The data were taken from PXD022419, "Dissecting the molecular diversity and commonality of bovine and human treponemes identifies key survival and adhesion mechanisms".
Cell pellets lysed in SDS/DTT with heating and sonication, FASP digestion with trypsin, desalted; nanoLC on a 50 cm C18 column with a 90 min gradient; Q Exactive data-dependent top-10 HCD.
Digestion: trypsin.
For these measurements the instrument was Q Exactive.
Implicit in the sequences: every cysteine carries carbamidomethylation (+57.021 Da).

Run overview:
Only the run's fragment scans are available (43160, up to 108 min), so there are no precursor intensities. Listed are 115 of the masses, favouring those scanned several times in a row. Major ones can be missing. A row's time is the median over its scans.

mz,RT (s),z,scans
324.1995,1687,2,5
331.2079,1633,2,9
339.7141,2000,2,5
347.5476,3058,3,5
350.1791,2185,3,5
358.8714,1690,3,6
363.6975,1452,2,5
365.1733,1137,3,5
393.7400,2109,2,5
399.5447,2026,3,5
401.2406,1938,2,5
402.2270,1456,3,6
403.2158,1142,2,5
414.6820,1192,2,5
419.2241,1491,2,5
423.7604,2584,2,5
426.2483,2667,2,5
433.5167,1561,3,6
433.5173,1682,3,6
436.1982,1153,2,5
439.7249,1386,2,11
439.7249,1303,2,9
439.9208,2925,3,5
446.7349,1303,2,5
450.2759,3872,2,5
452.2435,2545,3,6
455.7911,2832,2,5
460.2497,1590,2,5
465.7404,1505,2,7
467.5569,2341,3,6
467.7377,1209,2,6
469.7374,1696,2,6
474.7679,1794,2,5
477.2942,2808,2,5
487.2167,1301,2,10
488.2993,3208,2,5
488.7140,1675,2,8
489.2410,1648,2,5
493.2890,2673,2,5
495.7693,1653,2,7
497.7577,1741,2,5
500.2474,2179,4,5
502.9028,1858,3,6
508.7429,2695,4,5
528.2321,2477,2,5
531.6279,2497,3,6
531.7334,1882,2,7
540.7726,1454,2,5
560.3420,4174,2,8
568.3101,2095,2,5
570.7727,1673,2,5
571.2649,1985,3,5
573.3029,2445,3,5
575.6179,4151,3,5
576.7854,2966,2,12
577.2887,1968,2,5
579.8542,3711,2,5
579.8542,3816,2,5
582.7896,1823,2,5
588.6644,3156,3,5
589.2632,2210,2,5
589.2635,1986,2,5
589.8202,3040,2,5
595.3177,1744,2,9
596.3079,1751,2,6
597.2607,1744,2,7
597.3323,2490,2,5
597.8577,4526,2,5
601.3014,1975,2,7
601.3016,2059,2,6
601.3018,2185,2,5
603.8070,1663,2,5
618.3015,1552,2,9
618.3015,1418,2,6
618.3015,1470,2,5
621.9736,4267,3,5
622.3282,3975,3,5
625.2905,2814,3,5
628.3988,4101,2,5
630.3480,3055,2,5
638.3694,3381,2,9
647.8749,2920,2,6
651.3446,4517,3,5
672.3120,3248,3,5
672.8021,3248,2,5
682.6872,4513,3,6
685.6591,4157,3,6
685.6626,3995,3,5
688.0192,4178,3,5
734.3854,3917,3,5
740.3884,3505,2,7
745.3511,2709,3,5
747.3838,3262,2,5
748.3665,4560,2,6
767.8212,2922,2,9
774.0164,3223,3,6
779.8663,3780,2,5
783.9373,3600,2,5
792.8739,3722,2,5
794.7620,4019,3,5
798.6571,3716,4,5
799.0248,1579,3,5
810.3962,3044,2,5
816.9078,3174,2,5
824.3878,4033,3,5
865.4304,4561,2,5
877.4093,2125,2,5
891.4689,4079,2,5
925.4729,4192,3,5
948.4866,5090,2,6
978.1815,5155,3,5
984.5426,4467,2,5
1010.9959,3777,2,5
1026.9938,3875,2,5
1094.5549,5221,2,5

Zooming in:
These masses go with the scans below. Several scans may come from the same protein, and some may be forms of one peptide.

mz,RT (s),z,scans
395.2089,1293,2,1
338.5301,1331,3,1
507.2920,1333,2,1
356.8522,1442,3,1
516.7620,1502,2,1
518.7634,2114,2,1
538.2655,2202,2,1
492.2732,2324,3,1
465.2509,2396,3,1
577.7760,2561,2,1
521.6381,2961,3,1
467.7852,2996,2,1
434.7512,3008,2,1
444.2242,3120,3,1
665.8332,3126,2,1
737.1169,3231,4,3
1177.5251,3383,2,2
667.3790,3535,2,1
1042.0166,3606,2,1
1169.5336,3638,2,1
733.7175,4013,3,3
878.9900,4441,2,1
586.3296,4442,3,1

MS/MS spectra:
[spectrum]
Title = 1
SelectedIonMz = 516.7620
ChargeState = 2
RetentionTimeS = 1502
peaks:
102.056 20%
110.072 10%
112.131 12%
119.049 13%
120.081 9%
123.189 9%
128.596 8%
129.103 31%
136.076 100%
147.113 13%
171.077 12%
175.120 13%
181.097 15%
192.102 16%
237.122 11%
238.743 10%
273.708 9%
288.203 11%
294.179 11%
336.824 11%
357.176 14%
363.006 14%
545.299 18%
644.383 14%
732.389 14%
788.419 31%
Suggested sequence: M[+15.9949]PGSVQEIR
Conf.: very strong, 99%
Next best: -
Source protein: Ribonucleoside-diphosphate reductase subunit beta (nrdB, A0A0B7GXB1, Treponema phagedenis)
Interpreted peaks:
175.120,y1
288.203,y2
545.299,y4
644.383,y5
788.419,y7
181.097,b2-64
102.056,imm. E

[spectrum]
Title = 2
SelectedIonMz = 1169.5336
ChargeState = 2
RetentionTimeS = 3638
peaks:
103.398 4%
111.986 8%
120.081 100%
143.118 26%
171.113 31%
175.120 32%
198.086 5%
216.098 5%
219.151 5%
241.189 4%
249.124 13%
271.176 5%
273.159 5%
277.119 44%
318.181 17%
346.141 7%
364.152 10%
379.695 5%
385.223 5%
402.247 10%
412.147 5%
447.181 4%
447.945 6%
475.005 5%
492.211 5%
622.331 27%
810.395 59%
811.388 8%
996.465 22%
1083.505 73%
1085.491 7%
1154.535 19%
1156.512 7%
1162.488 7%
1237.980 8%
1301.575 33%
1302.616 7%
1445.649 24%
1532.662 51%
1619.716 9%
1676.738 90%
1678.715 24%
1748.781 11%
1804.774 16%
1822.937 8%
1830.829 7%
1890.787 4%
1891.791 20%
Suggested sequence: AVFESGAGSSGSFASWGMGYNIR
Conf.: very strong, 99%
Next best: -
Source protein: DUF4105 domain-containing protein (TPHV1_310011, A0A0B7GXR2, Treponema phagedenis)
Interpreted peaks:
175.120,y1
402.247,y3
622.331,y5
810.395,y7
996.465,y8
1083.505,y9
1154.535,y10
1445.649,y13
1619.716,y15
1676.738,y16
1804.774,y18
171.113,b2
318.181,b3
271.176,y2-17
385.223,y3-17
143.118,a2
198.086,int. SGA-18
216.098,int. SGA
249.124,int. FE-28
277.119,int. FE
346.141,int. FES-18
364.152,int. FES
120.081,imm. F

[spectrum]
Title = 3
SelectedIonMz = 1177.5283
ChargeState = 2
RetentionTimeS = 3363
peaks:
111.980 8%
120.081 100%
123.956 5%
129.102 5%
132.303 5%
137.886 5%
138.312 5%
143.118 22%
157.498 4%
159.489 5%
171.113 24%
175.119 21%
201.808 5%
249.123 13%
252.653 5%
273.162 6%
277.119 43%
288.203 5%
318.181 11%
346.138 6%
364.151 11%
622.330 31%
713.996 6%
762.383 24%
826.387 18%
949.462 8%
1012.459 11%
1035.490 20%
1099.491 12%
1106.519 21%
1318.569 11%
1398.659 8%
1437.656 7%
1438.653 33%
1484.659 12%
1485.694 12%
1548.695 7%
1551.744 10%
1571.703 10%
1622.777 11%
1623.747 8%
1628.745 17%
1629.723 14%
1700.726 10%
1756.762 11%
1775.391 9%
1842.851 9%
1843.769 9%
Compared with scan 2, this peptide measures about 15.99 Da heavier. Recurring here: scan 2's b2, b3, y1 and y5. Moved by the same mass: that scan's y7 to 826.387, y8 to 1012.459, y9 to 1099.491.
Suggested sequence: AVFESGAGSSGSFASWGM[+15.9949]GYNIR
Conf.: strong, 90%
Next best: -
Source protein: DUF4105 domain-containing protein (TPHV1_310011, A0A0B7GXR2, Treponema phagedenis)
Interpreted peaks:
175.119,y1
288.203,y2
622.330,y5
826.387,y7
1012.459,y8
1099.491,y9
1548.695,y14
171.113,b2
318.181,b3
1628.745,y16-64
143.118,a2
346.138,int. FES-18
364.151,int. FES
120.081,imm. F

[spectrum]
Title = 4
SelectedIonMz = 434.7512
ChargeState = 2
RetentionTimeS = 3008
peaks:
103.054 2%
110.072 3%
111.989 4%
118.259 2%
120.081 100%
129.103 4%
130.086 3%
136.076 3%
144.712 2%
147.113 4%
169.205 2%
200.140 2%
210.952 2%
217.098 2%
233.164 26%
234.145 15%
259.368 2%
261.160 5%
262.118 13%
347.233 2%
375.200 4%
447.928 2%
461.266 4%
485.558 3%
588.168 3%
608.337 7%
Suggested sequence: FLFNLSK
Conf.: strong, 90%
Next best: -
Source protein: Uncharacterized protein (TPE_2102, S6A4N2, Treponema pedis)
Interpreted peaks:
147.113,y1
234.145,y2
347.233,y3
461.266,y4
608.337,y5
261.160,b2
129.103,y1-18
130.086,y1-17
233.164,a2
262.118,int. FN
375.200,int. LFN
120.081,imm. F

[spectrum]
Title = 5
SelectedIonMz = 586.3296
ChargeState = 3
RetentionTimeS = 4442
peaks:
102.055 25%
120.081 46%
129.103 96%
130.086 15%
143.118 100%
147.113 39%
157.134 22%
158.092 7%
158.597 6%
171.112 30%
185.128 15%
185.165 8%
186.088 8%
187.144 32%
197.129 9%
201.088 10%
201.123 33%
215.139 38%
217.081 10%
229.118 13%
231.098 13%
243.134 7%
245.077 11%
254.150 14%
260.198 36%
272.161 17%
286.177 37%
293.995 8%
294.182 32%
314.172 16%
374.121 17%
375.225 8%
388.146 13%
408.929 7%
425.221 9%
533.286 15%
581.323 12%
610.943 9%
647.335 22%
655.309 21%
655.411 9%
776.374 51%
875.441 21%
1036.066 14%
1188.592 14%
Suggested sequence: GITLAIEAIVENASDIK
Conf.: very strong, 99%
Next best: -
Source protein: Pyrrolidone-carboxylate peptidase (pcp, S5ZJT1, Treponema pedis)
Interpreted peaks:
147.113,y1
260.198,y2
375.225,y3
533.286,y5
647.335,y6
776.374,y7
875.441,y8
1188.592,y11
171.112,b2
272.161,b3
129.103,y1-18
130.086,y1-17
254.150,b3-18
143.118,a2
286.177,int. TLA
314.172,int. AIE
388.146,int. NASD
102.055,imm. E

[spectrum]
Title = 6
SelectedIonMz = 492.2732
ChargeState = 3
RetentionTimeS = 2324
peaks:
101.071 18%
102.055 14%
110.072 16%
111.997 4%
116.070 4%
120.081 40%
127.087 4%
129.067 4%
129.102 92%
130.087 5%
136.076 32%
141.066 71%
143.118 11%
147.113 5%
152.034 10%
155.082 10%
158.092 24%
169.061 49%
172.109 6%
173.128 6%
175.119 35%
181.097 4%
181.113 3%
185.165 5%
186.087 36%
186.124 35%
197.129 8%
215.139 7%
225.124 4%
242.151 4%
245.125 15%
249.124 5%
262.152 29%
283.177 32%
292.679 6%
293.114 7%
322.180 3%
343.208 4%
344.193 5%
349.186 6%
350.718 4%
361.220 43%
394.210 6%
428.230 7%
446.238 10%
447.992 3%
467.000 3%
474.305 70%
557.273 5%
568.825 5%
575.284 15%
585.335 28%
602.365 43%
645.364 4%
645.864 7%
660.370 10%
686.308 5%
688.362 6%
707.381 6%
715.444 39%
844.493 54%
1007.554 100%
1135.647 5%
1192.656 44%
Suggested sequence: ANPGKYELQLVSR
Conf.: very strong, 99%
Next best: -
Source protein: DUF4105 domain-containing protein (TPHV1_310011, A0A0B7GXR2, Treponema phagedenis)
Interpreted peaks:
175.119,y1
262.152,y2
361.220,y3
181.113,y3(2+)
474.305,y4
602.365,y5
715.444,y6
844.493,y7
1007.554,y8
1135.647,y9
645.364,y11(2+)
186.087,b2
245.125,y2-17
343.208,y3-18
344.193,y3-17
172.109,y3-18(2+)
585.335,y5-17
292.679,y5-18(2+)
169.061,b2-17
158.092,a2
127.087,int. PG-28
155.082,int. PG
186.124,int. GK
242.151,int. LQ
283.177,int. PGK
293.114,int. YE
349.186,int. GKY
446.238,int. PGKY
575.284,int. PGKYE
101.071,imm. Q
102.055,imm. E
136.076,imm. Y

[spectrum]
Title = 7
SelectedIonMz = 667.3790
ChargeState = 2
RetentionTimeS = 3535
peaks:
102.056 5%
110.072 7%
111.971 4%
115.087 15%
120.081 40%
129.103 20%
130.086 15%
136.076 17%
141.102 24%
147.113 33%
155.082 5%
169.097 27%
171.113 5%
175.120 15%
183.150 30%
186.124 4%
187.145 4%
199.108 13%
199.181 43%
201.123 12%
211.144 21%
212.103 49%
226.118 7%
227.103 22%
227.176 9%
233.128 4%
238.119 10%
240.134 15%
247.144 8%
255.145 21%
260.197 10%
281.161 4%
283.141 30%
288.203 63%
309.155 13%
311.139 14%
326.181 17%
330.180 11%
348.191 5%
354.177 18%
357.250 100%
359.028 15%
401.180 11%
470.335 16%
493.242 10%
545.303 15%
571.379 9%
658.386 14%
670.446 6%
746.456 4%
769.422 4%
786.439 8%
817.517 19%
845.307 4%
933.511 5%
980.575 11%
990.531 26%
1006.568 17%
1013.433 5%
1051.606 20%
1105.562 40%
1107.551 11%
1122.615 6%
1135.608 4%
Suggested sequence: GGPAAYFVTLPIK
Conf.: very strong, 99%
Next best: -
Source protein: Pyrrolidone-carboxylate peptidase (pcp, S5ZJT1, Treponema pedis)
Interpreted peaks:
147.113,y1
260.197,y2
357.250,y3
470.335,y4
571.379,y5
670.446,y6
817.517,y7
980.575,y8
1051.606,y9
212.103,b3
283.141,b4
354.177,b5
129.103,y1-18
130.086,y1-17
255.145,a4
326.181,a5
226.118,int. GPA
240.134,int. PAA
330.180,int. FVT-18
348.191,int. FVT
120.081,imm. F
136.076,imm. Y
Likely also present: IIDGFQIAADLR/2 at m/z 666.37, with y1 175.120, b2 227.176, y2 288.203, y5 545.303, y6 658.386, y8 933.511, y9 990.531, y10 1105.562

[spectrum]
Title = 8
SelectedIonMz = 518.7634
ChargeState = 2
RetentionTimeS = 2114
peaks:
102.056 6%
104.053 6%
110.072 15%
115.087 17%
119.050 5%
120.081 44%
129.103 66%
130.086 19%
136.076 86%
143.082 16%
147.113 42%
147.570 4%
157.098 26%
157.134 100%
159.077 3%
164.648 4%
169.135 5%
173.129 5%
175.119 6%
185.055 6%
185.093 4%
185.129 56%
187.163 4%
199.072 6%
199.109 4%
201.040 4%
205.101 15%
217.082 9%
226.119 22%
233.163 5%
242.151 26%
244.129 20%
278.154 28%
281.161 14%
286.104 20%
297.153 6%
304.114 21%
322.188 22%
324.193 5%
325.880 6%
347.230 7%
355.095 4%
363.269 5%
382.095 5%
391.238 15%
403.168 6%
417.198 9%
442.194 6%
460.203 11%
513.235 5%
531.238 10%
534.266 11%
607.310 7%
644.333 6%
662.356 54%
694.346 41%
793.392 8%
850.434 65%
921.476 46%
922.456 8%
Suggested sequence: AATMPSMSLK
Conf.: very strong, 98%
Next best: -
Source protein: Pyrrolidone-carboxylate peptidase (pcp, S5ZJT1, Treponema pedis)
Interpreted peaks:
147.113,y1
347.230,y3
662.356,y6
793.392,y7
143.082,b2
244.129,b3
129.103,y1-18
130.086,y1-17
226.119,b3-18
115.087,a2
104.053,imm. M
Likely also present: IAGVSSEIMK/2 at m/z 517.78, with b2 185.129, b3 242.151, y2 278.154, y3 391.238, y5 607.310, y6 694.346, y8 850.434, y9 921.476

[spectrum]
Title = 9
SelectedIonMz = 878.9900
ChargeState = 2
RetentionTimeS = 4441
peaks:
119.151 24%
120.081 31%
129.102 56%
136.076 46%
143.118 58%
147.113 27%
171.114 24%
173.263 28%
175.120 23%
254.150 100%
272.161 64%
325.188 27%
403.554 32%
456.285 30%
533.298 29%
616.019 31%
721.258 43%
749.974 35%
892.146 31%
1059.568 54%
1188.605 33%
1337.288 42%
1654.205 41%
Same neutral mass as scan 5, at another charge and at about the same time. Recurring here: that scan's b2, b3, y1, y5 and y11.
Suggested sequence: GITLAIEAIVENASDIK
Conf.: strong, 90%
Next best: -
Source protein: Pyrrolidone-carboxylate peptidase (pcp, S5ZJT1, Treponema pedis)
Interpreted peaks:
147.113,y1
533.298,y5
1059.568,y10
1188.605,y11
171.114,b2
272.161,b3
456.285,b5
129.102,y1-18
254.150,b3-18
143.118,a2

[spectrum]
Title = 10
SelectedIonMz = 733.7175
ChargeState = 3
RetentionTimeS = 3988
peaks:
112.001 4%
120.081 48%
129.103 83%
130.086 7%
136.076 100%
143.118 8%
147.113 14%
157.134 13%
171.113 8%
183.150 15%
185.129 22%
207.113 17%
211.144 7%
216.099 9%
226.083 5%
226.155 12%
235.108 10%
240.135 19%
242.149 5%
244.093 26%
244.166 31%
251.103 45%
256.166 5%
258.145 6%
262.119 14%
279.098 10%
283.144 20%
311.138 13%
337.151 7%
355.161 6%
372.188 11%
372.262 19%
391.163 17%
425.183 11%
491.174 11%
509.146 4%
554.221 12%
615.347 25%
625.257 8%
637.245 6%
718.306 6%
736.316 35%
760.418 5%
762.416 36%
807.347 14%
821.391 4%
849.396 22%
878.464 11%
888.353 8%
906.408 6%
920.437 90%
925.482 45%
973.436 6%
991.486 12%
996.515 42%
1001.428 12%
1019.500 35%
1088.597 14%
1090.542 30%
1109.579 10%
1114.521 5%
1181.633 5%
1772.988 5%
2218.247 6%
Suggested sequence: DYDDKVIAVALAYFNEKPK
Conf.: very strong, 99%
Next best: -
Source protein: DUF4105 domain-containing protein (TPHV1_310011, A0A0B7GXR2, Treponema phagedenis)
Interpreted peaks:
147.113,y1
244.166,y2
372.262,y3
615.347,y5
762.416,y6
925.482,y7
996.515,y8
279.098,b2
509.146,b4
637.245,b5
736.316,b6
849.396,b7
920.437,b8
1019.500,b9
1090.542,b10
129.103,y1-18
130.086,y1-17
226.155,y2-18
242.149,y4-18(2+)
718.306,b6-18
251.103,a2
143.118,int. AV-28
157.134,int. IA-28
171.113,int. AV
185.129,int. IA
207.113,int. AY-28
216.099,int. NE-28
226.083,int. NE-18
235.108,int. AY
240.135,int. EK-18
244.093,int. NE
256.166,int. ALA
258.145,int. EK
262.119,int. FN
283.144,int. YF-28
311.138,int. YF
372.188,int. NEK
391.163,int. FNE
425.183,int. YFN
554.221,int. YFNE
120.081,imm. F
136.076,imm. Y

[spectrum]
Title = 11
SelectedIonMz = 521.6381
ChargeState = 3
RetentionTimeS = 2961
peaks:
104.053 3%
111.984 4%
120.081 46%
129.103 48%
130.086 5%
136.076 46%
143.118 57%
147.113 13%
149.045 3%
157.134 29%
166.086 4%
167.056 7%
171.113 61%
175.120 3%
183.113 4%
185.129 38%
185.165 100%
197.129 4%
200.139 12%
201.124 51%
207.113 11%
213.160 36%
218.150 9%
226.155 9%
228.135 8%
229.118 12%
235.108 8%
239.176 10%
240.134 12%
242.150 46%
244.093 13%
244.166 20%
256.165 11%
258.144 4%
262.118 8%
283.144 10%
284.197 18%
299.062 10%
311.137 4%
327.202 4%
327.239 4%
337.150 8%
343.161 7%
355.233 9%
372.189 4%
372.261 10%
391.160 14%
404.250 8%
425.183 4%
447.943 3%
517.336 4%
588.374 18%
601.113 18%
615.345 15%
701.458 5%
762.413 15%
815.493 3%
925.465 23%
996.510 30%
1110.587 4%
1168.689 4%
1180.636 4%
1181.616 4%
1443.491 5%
Compared with scan 10, this peptide measures about 636.24 Da lighter. The peaks in common include scan 10's y1, y2, y3, y5, y6 and y8. Moved by the same mass: that scan's b7 to 213.160 (b2 here), b8 to 284.197 (b3 here).
Suggested sequence: VIAVALAYFNEKPK
Conf.: very strong, 99%
Next best: -
Source protein: DUF4105 domain-containing protein (TPHV1_310011, A0A0B7GXR2, Treponema phagedenis)
Interpreted peaks:
147.113,y1
244.166,y2
372.261,y3
615.345,y5
762.413,y6
996.510,y8
1180.636,y10
213.160,b2
284.197,b3
129.103,y1-18
130.086,y1-17
226.155,y2-18
355.233,y3-17
242.150,y4-18(2+)
185.165,a2
143.118,int. AV-28
157.134,int. IA-28
171.113,int. AV
185.129,int. IA
207.113,int. AY-28
235.108,int. AY
240.134,int. EK-18
244.093,int. NE
256.165,int. ALA
258.144,int. EK
262.118,int. FN
283.144,int. YF-28
311.137,int. YF
372.189,int. NEK
391.160,int. FNE
425.183,int. YFN
120.081,imm. F
136.076,imm. Y
Likely also present: DLNIALSVAK/2 at m/z 522.31, with y2 218.150, b2 229.118, b3 343.161, y4 404.250, y5 517.336, y6 588.374, y7 701.458

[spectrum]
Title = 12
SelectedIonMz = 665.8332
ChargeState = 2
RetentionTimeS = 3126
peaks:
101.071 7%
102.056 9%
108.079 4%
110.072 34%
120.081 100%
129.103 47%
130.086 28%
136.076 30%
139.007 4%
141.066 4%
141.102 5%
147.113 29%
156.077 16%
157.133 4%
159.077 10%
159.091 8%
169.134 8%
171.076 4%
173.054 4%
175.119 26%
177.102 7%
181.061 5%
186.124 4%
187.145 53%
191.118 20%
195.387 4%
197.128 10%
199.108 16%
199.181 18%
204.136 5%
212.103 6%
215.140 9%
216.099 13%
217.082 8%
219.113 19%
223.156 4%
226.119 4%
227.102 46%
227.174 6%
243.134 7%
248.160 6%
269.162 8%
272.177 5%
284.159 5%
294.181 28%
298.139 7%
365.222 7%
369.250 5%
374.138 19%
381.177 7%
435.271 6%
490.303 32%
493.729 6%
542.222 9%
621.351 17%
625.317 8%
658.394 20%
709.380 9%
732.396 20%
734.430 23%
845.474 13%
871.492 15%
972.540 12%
Suggested sequence: DENTHLWLFR
Conf.: very strong, 99%
Next best: -
Source protein: Ribonucleoside-diphosphate reductase subunit beta (nrdB, A0A0B7GXB1, Treponema phagedenis)
Interpreted peaks:
175.119,y1
435.271,y3
621.351,y4
734.430,y5
871.492,y6
972.540,y7
217.082,a2
102.056,imm. E
110.072,imm. H
120.081,imm. F
159.091,imm. W

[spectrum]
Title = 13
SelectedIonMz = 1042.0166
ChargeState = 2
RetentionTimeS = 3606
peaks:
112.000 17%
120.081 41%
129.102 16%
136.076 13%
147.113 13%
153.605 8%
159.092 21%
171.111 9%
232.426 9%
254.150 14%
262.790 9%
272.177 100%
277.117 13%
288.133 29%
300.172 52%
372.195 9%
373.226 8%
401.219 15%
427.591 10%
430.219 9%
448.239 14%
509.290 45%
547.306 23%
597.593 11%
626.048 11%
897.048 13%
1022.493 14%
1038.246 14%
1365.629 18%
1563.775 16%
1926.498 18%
Suggested sequence: WLFGTIGANTSCVEVETAK
Conf.: strong, 90%
Next best: -
Source protein: Metallo-beta-lactamase (TPE_1547, S5ZN75, Treponema pedis)
Interpreted peaks:
147.113,y1
448.239,y4
547.306,y5
1022.493,y9
1365.629,y13
300.172,b2
129.102,y1-18
272.177,a2
171.111,int. IG
120.081,imm. F
159.092,imm. W

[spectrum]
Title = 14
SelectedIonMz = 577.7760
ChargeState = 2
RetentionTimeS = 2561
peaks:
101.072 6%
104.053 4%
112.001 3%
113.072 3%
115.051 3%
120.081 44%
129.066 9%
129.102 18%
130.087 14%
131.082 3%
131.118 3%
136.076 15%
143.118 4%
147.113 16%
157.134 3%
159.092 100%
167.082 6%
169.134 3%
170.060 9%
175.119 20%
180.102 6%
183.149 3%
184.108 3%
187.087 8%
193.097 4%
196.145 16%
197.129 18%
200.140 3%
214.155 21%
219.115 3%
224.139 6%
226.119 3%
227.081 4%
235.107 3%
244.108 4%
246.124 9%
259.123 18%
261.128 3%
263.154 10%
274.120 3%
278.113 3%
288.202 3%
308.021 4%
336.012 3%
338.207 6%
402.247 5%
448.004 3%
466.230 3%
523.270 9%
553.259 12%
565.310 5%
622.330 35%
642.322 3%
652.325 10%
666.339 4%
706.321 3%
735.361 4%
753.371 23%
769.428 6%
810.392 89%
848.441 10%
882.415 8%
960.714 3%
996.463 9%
Relative to scan 2, this peptide measures about 1183.52 Da lighter. The peaks in common include that scan's y1, y3, y5, y7 and y8.
Suggested sequence: ASWGMGYNIR
Conf.: very strong, 99%
Next best: -
Source protein: DUF4105 domain-containing protein (TPHV1_310011, A0A0B7GXR2, Treponema phagedenis)
Interpreted peaks:
175.119,y1
288.202,y2
402.247,y3
565.310,y4
622.330,y5
753.371,y6
810.392,y7
996.463,y8
131.082,a2
244.108,int. WG
246.124,int. SW-28
274.120,int. SW
278.113,int. YN
104.053,imm. M
136.076,imm. Y
159.092,imm. W

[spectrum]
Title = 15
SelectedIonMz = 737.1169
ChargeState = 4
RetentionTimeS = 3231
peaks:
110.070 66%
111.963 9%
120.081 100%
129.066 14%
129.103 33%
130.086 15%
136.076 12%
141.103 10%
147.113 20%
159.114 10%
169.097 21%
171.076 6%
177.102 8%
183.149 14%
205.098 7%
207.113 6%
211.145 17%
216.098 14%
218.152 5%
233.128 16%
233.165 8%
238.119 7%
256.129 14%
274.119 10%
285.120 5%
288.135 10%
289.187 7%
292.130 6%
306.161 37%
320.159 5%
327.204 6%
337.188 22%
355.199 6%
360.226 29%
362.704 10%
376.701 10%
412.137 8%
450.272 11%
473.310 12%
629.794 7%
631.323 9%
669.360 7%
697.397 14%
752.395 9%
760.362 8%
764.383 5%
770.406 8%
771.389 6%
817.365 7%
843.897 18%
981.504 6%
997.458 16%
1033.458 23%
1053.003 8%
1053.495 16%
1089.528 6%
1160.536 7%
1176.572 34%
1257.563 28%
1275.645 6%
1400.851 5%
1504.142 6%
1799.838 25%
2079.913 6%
Suggested sequence: IPASVSNTAGTFICNHVCYGVSHIAAAK
Conf.: very strong, 99%
Next best: -
Source protein: Pyrrolidone-carboxylate peptidase (pcp, S5ZJT1, Treponema pedis)
Interpreted peaks:
147.113,y1
218.152,y2
289.187,y3
360.226,y4
473.310,y5
697.397,y7
1176.572,y11
1275.645,y12
843.897,y15(2+)
1053.003,y19(2+)
211.145,b2
669.360,b7
770.406,b8
129.103,y1-18
130.086,y1-17
450.272,b5-18
752.395,b8-18
981.504,b11-18
183.149,a2
129.066,int. AG
141.103,int. PA-28
169.097,int. PA
216.098,int. NT
238.119,int. PAS-18
256.129,int. PAS
320.159,int. YGV
327.204,int. IAAA
355.199,int. PASV
110.070,imm. H
120.081,imm. F
136.076,imm. Y
Likely also present: GFSFSADEPLDMR/2 at m/z 736.33, with b2 205.098, b3 292.130, y2 306.161, y5 631.323, y6 760.362, y9 1033.458

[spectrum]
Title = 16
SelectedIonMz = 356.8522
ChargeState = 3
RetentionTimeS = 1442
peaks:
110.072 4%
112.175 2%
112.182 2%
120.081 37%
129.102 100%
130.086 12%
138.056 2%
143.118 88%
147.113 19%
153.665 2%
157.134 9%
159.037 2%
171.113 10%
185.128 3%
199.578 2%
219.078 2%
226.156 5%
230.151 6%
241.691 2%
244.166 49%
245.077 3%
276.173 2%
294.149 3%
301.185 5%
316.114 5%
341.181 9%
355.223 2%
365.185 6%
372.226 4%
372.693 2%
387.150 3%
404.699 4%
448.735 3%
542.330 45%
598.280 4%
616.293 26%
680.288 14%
Suggested sequence: LFKDEAAM[+15.9949]K
Conf.: strong, 85%
Next best: something else (very weak, 15%)
Interpreted peaks:
147.113,y1
294.149,y2
365.185,y3
680.288,y6
404.699,y7(2+)
129.102,y1-18
130.086,y1-17
230.151,y2-64
301.185,y3-64
372.226,b3-17
616.293,b5-17
316.114,int. DEA
387.150,int. DEAA
120.081,imm. F

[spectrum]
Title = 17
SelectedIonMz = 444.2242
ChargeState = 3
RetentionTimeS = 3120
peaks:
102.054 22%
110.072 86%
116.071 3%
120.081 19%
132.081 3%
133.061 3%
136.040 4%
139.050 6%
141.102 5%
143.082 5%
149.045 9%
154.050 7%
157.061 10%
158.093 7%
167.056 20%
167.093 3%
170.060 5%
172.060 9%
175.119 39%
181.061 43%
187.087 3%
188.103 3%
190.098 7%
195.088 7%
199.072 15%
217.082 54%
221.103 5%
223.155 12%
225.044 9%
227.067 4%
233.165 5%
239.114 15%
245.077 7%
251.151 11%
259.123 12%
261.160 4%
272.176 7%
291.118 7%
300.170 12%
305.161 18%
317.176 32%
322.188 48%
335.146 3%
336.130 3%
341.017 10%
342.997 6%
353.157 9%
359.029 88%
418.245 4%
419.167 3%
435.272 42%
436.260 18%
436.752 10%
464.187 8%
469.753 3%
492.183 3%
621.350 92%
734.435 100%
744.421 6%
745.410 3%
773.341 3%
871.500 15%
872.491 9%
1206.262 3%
The same neutral mass as scan 12, at another charge and at about the same time. Shared peaks include that scan's y1, y3, y4, y5 and y6.
Suggested sequence: DENTHLWLFR
Conf.: very strong, 99%
Next best: -
Source protein: Ribonucleoside-diphosphate reductase subunit beta (nrdB, A0A0B7GXB1, Treponema phagedenis)
Interpreted peaks:
175.119,y1
322.188,y2
435.272,y3
621.350,y4
734.435,y5
871.500,y6
245.077,b2
158.093,y1-17
305.161,y2-17
418.245,y3-17
227.067,b2-18
217.082,a2
221.103,int. TH-18
223.155,int. HL-28
233.165,int. LF-28
239.114,int. TH
251.151,int. HL
261.160,int. LF
272.176,int. LW-28
300.170,int. LW
335.146,int. NTH-18
353.157,int. NTH
102.054,imm. E
110.072,imm. H
120.081,imm. F

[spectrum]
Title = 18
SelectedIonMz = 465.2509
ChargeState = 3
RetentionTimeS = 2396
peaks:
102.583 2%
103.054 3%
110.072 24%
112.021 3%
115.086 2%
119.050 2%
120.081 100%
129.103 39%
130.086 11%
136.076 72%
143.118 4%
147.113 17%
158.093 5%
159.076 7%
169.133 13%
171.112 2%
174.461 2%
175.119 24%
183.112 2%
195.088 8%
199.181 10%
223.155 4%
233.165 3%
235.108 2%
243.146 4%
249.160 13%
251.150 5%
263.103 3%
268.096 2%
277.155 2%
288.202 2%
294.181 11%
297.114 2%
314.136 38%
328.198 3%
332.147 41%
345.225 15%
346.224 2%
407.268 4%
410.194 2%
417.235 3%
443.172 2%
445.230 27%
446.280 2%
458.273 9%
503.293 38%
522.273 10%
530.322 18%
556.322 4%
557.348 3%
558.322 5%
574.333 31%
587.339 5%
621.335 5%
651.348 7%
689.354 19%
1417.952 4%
Suggested sequence: GHHIIFDAGTGIR
Conf.: very strong, 99%
Next best: -
Source protein: Metallo-beta-lactamase (TPE_1547, S5ZN75, Treponema pedis)
Interpreted peaks:
175.119,y1
288.202,y2
345.225,y3
446.280,y4
503.293,y5
574.333,y6
689.354,y7
195.088,b2
332.147,b3
445.230,b4
558.322,b5
158.093,y1-17
328.198,y3-17
243.146,y5-18(2+)
556.322,y6-18
314.136,b3-18
417.235,a4
530.322,a5
143.118,int. GI-28
159.076,int. GT
171.112,int. GI
223.155,int. HI-28
235.108,int. FD-28
251.150,int. HI
263.103,int. FD
110.072,imm. H
120.081,imm. F

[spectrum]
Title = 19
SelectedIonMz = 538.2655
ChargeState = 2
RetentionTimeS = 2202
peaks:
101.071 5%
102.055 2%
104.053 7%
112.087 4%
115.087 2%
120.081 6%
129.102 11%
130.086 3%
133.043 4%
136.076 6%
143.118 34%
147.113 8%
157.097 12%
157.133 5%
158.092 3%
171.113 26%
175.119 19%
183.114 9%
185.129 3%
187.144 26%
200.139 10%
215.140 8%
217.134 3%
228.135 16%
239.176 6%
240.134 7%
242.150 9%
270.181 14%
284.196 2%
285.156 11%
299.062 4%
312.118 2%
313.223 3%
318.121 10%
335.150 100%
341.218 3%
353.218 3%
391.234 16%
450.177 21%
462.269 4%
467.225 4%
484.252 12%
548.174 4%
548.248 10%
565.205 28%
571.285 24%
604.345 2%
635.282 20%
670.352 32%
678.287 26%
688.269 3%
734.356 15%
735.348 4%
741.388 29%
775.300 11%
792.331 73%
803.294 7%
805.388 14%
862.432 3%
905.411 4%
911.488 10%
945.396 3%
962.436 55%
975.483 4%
Suggested sequence: IGINIDDCR
Conf.: very strong, 99%
Next best: -
Source protein: Pyrrolidone-carboxylate peptidase (pcp, S5ZJT1, Treponema pedis)
Interpreted peaks:
175.119,y1
335.150,y2
450.177,y3
565.205,y4
678.287,y5
792.331,y6
905.411,y7
962.436,y8
171.113,b2
284.196,b3
158.092,y1-17
318.121,y2-17
548.174,y4-17
775.300,y6-17
143.118,a2
200.139,int. IN-28
228.135,int. IN
285.156,int. GIN
341.218,int. INI
112.087,imm. R-17
133.043,imm. C(cam)
Likely also present: TLEEAAAPFK/2 at m/z 538.79, with y1 147.113, b2 215.140, y3 391.234, y4 462.269, y6 604.345, y8 862.432

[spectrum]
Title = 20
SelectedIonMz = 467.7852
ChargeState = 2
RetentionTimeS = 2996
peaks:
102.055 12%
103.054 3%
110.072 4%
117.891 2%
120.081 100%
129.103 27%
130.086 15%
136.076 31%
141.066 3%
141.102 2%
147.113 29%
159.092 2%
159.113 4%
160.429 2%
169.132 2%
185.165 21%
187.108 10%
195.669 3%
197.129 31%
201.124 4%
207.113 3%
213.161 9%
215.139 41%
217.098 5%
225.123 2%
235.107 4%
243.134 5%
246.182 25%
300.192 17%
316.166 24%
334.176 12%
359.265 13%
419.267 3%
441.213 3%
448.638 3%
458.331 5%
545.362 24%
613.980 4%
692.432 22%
Suggested sequence: ELFSVIVK
Conf.: very strong, 99%
Next best: -
Source protein: Sugar transporter (FUT82_08705, A0A0B7GPF6, Treponema phagedenis)
Interpreted peaks:
147.113,y1
246.182,y2
359.265,y3
458.331,y4
545.362,y5
692.432,y6
243.134,b2
129.103,y1-18
130.086,y1-17
225.123,b2-18
102.055,a1
215.139,a2
159.113,int. SV-28
185.165,int. VI-28
187.108,int. SV
207.113,int. FS-28
213.161,int. VI
217.098,int. FS-18
235.107,int. FS
300.192,int. SVI
316.166,int. FSV-18
334.176,int. FSV
120.081,imm. F

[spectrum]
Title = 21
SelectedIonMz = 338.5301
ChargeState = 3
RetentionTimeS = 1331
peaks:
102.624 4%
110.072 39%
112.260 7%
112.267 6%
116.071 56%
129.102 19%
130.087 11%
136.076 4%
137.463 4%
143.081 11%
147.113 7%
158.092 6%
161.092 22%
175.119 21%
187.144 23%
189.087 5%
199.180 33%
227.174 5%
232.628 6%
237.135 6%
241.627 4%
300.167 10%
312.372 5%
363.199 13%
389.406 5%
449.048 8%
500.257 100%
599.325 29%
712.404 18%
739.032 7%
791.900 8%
Suggested sequence: STIIVHSTR
Conf.: very strong, 99%
Next best: -
Source protein: Metallo-beta-lactamase (TPE_1547, S5ZN75, Treponema pedis)
Interpreted peaks:
175.119,y1
363.199,y3
500.257,y4
599.325,y5
300.167,y5(2+)
712.404,y6
189.087,b2
158.092,y1-17
241.627,y4-18(2+)
161.092,a2
199.180,int. II-28
227.174,int. II
237.135,int. VH
110.072,imm. H

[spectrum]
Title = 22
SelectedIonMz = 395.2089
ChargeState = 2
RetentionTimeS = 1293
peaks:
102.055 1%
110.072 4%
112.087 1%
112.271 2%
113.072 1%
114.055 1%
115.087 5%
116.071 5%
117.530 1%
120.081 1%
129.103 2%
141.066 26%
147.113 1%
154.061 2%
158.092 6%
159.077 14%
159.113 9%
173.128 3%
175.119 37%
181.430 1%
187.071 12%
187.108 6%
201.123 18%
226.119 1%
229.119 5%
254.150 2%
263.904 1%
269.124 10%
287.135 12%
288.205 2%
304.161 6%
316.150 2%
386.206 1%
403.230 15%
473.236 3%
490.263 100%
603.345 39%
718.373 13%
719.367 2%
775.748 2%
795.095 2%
Suggested sequence: ADISVER
Conf.: very strong, 99%
Next best: -
Source protein: Pyrrolidone-carboxylate peptidase (pcp, S5ZJT1, Treponema pedis)
Interpreted peaks:
175.119,y1
304.161,y2
403.230,y3
490.263,y4
603.345,y5
718.373,y6
187.071,b2
158.092,y1-17
287.135,y2-17
473.236,y4-17
159.077,a2
386.206,precursor-18(2+)
159.113,int. SV-28
173.128,int. IS-28
187.108,int. SV
201.123,int. IS
229.119,int. DI
316.150,int. DIS
102.055,imm. E
112.087,imm. R-17

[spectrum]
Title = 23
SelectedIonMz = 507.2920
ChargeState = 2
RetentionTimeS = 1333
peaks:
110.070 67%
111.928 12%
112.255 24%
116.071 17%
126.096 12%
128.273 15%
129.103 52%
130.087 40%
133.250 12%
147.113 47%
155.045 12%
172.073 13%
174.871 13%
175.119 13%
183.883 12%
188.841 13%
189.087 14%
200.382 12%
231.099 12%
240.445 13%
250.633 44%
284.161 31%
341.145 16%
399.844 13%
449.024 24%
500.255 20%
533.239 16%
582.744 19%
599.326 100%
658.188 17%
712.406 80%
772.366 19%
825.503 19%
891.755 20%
Same neutral mass as scan 21, in a different charge state and at about the same time. Recurring here: scan 21's b2, y1, y4, y5 and y6.
Suggested sequence: STIIVHSTR
Conf.: very strong, 99%
Next best: -
Source protein: Metallo-beta-lactamase (TPE_1547, S5ZN75, Treponema pedis)
Interpreted peaks:
175.119,y1
500.255,y4
250.633,y4(2+)
599.326,y5
712.406,y6
189.087,b2
284.161,b3-18
110.070,imm. H

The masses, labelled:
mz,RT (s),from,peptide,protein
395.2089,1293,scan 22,ADISVER,pcp
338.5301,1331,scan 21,STIIVHSTR,Metallo-beta-lactamase (S5ZN75)
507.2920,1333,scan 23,STIIVHSTR,Metallo-beta-lactamase (S5ZN75)
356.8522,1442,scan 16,LFKDEAAM[+15.9949]K,-
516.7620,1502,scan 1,M[+15.9949]PGSVQEIR,nrdB
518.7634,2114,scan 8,AATMPSMSLK,pcp
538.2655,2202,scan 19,IGINIDDCR,pcp
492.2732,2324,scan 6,ANPGKYELQLVSR,DUF4105 domain-containing protein (A0A0B7GXR2)
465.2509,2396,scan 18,GHHIIFDAGTGIR,Metallo-beta-lactamase (S5ZN75)
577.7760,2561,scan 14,ASWGMGYNIR,DUF4105 domain-containing protein (A0A0B7GXR2)
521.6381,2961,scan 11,VIAVALAYFNEKPK,DUF4105 domain-containing protein (A0A0B7GXR2)
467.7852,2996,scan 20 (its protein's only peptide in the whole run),ELFSVIVK,Sugar transporter (A0A0B7GPF6) (rests on one peptide)
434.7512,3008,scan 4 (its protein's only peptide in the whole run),FLFNLSK,Uncharacterized protein (S6A4N2) (rests on one peptide)
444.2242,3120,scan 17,DENTHLWLFR,nrdB
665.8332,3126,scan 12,DENTHLWLFR,nrdB
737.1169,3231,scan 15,IPASVSNTAGTFICNHVCYGVSHIAAAK,pcp
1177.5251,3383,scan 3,AVFESGAGSSGSFASWGM[+15.9949]GYNIR,DUF4105 domain-containing protein (A0A0B7GXR2)
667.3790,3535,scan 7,GGPAAYFVTLPIK,pcp
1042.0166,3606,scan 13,WLFGTIGANTSCVEVETAK,Metallo-beta-lactamase (S5ZN75)
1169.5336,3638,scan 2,AVFESGAGSSGSFASWGMGYNIR,DUF4105 domain-containing protein (A0A0B7GXR2)
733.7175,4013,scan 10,DYDDKVIAVALAYFNEKPK,DUF4105 domain-containing protein (A0A0B7GXR2)
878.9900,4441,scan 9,GITLAIEAIVENASDIK,pcp
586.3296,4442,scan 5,GITLAIEAIVENASDIK,pcp

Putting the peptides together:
- Scans 1, 12 and 17: 2 peptides of Ribonucleoside-diphosphate reductase subunit beta (nrdB, A0A0B7GXB1, Treponema phagedenis). These scans cover residues 211-219 and 224-233 of its 351 residues.
- Scans 2, 3, 6, 10, 11 and 14: 5 peptides of DUF4105 domain-containing protein (TPHV1_310011, A0A0B7GXR2, Treponema phagedenis). These scans cover residues 82-104, 115-127 and 135-153 of its 192 residues.
- Scans 5, 7, 8, 9, 15, 19 and 22: 6 peptides of Pyrrolidone-carboxylate peptidase (pcp, S5ZJT1, Treponema pedis). These scans cover residues 73-88, 105-117, 128-155, 180-189 and 194-210 of its 217 residues.
- Scans 13, 18, 21 and 23: 3 peptides of Metallo-beta-lactamase (TPE_1547, S5ZN75, Treponema pedis). These scans cover residues 53-84 and 128-136 of its 324 residues.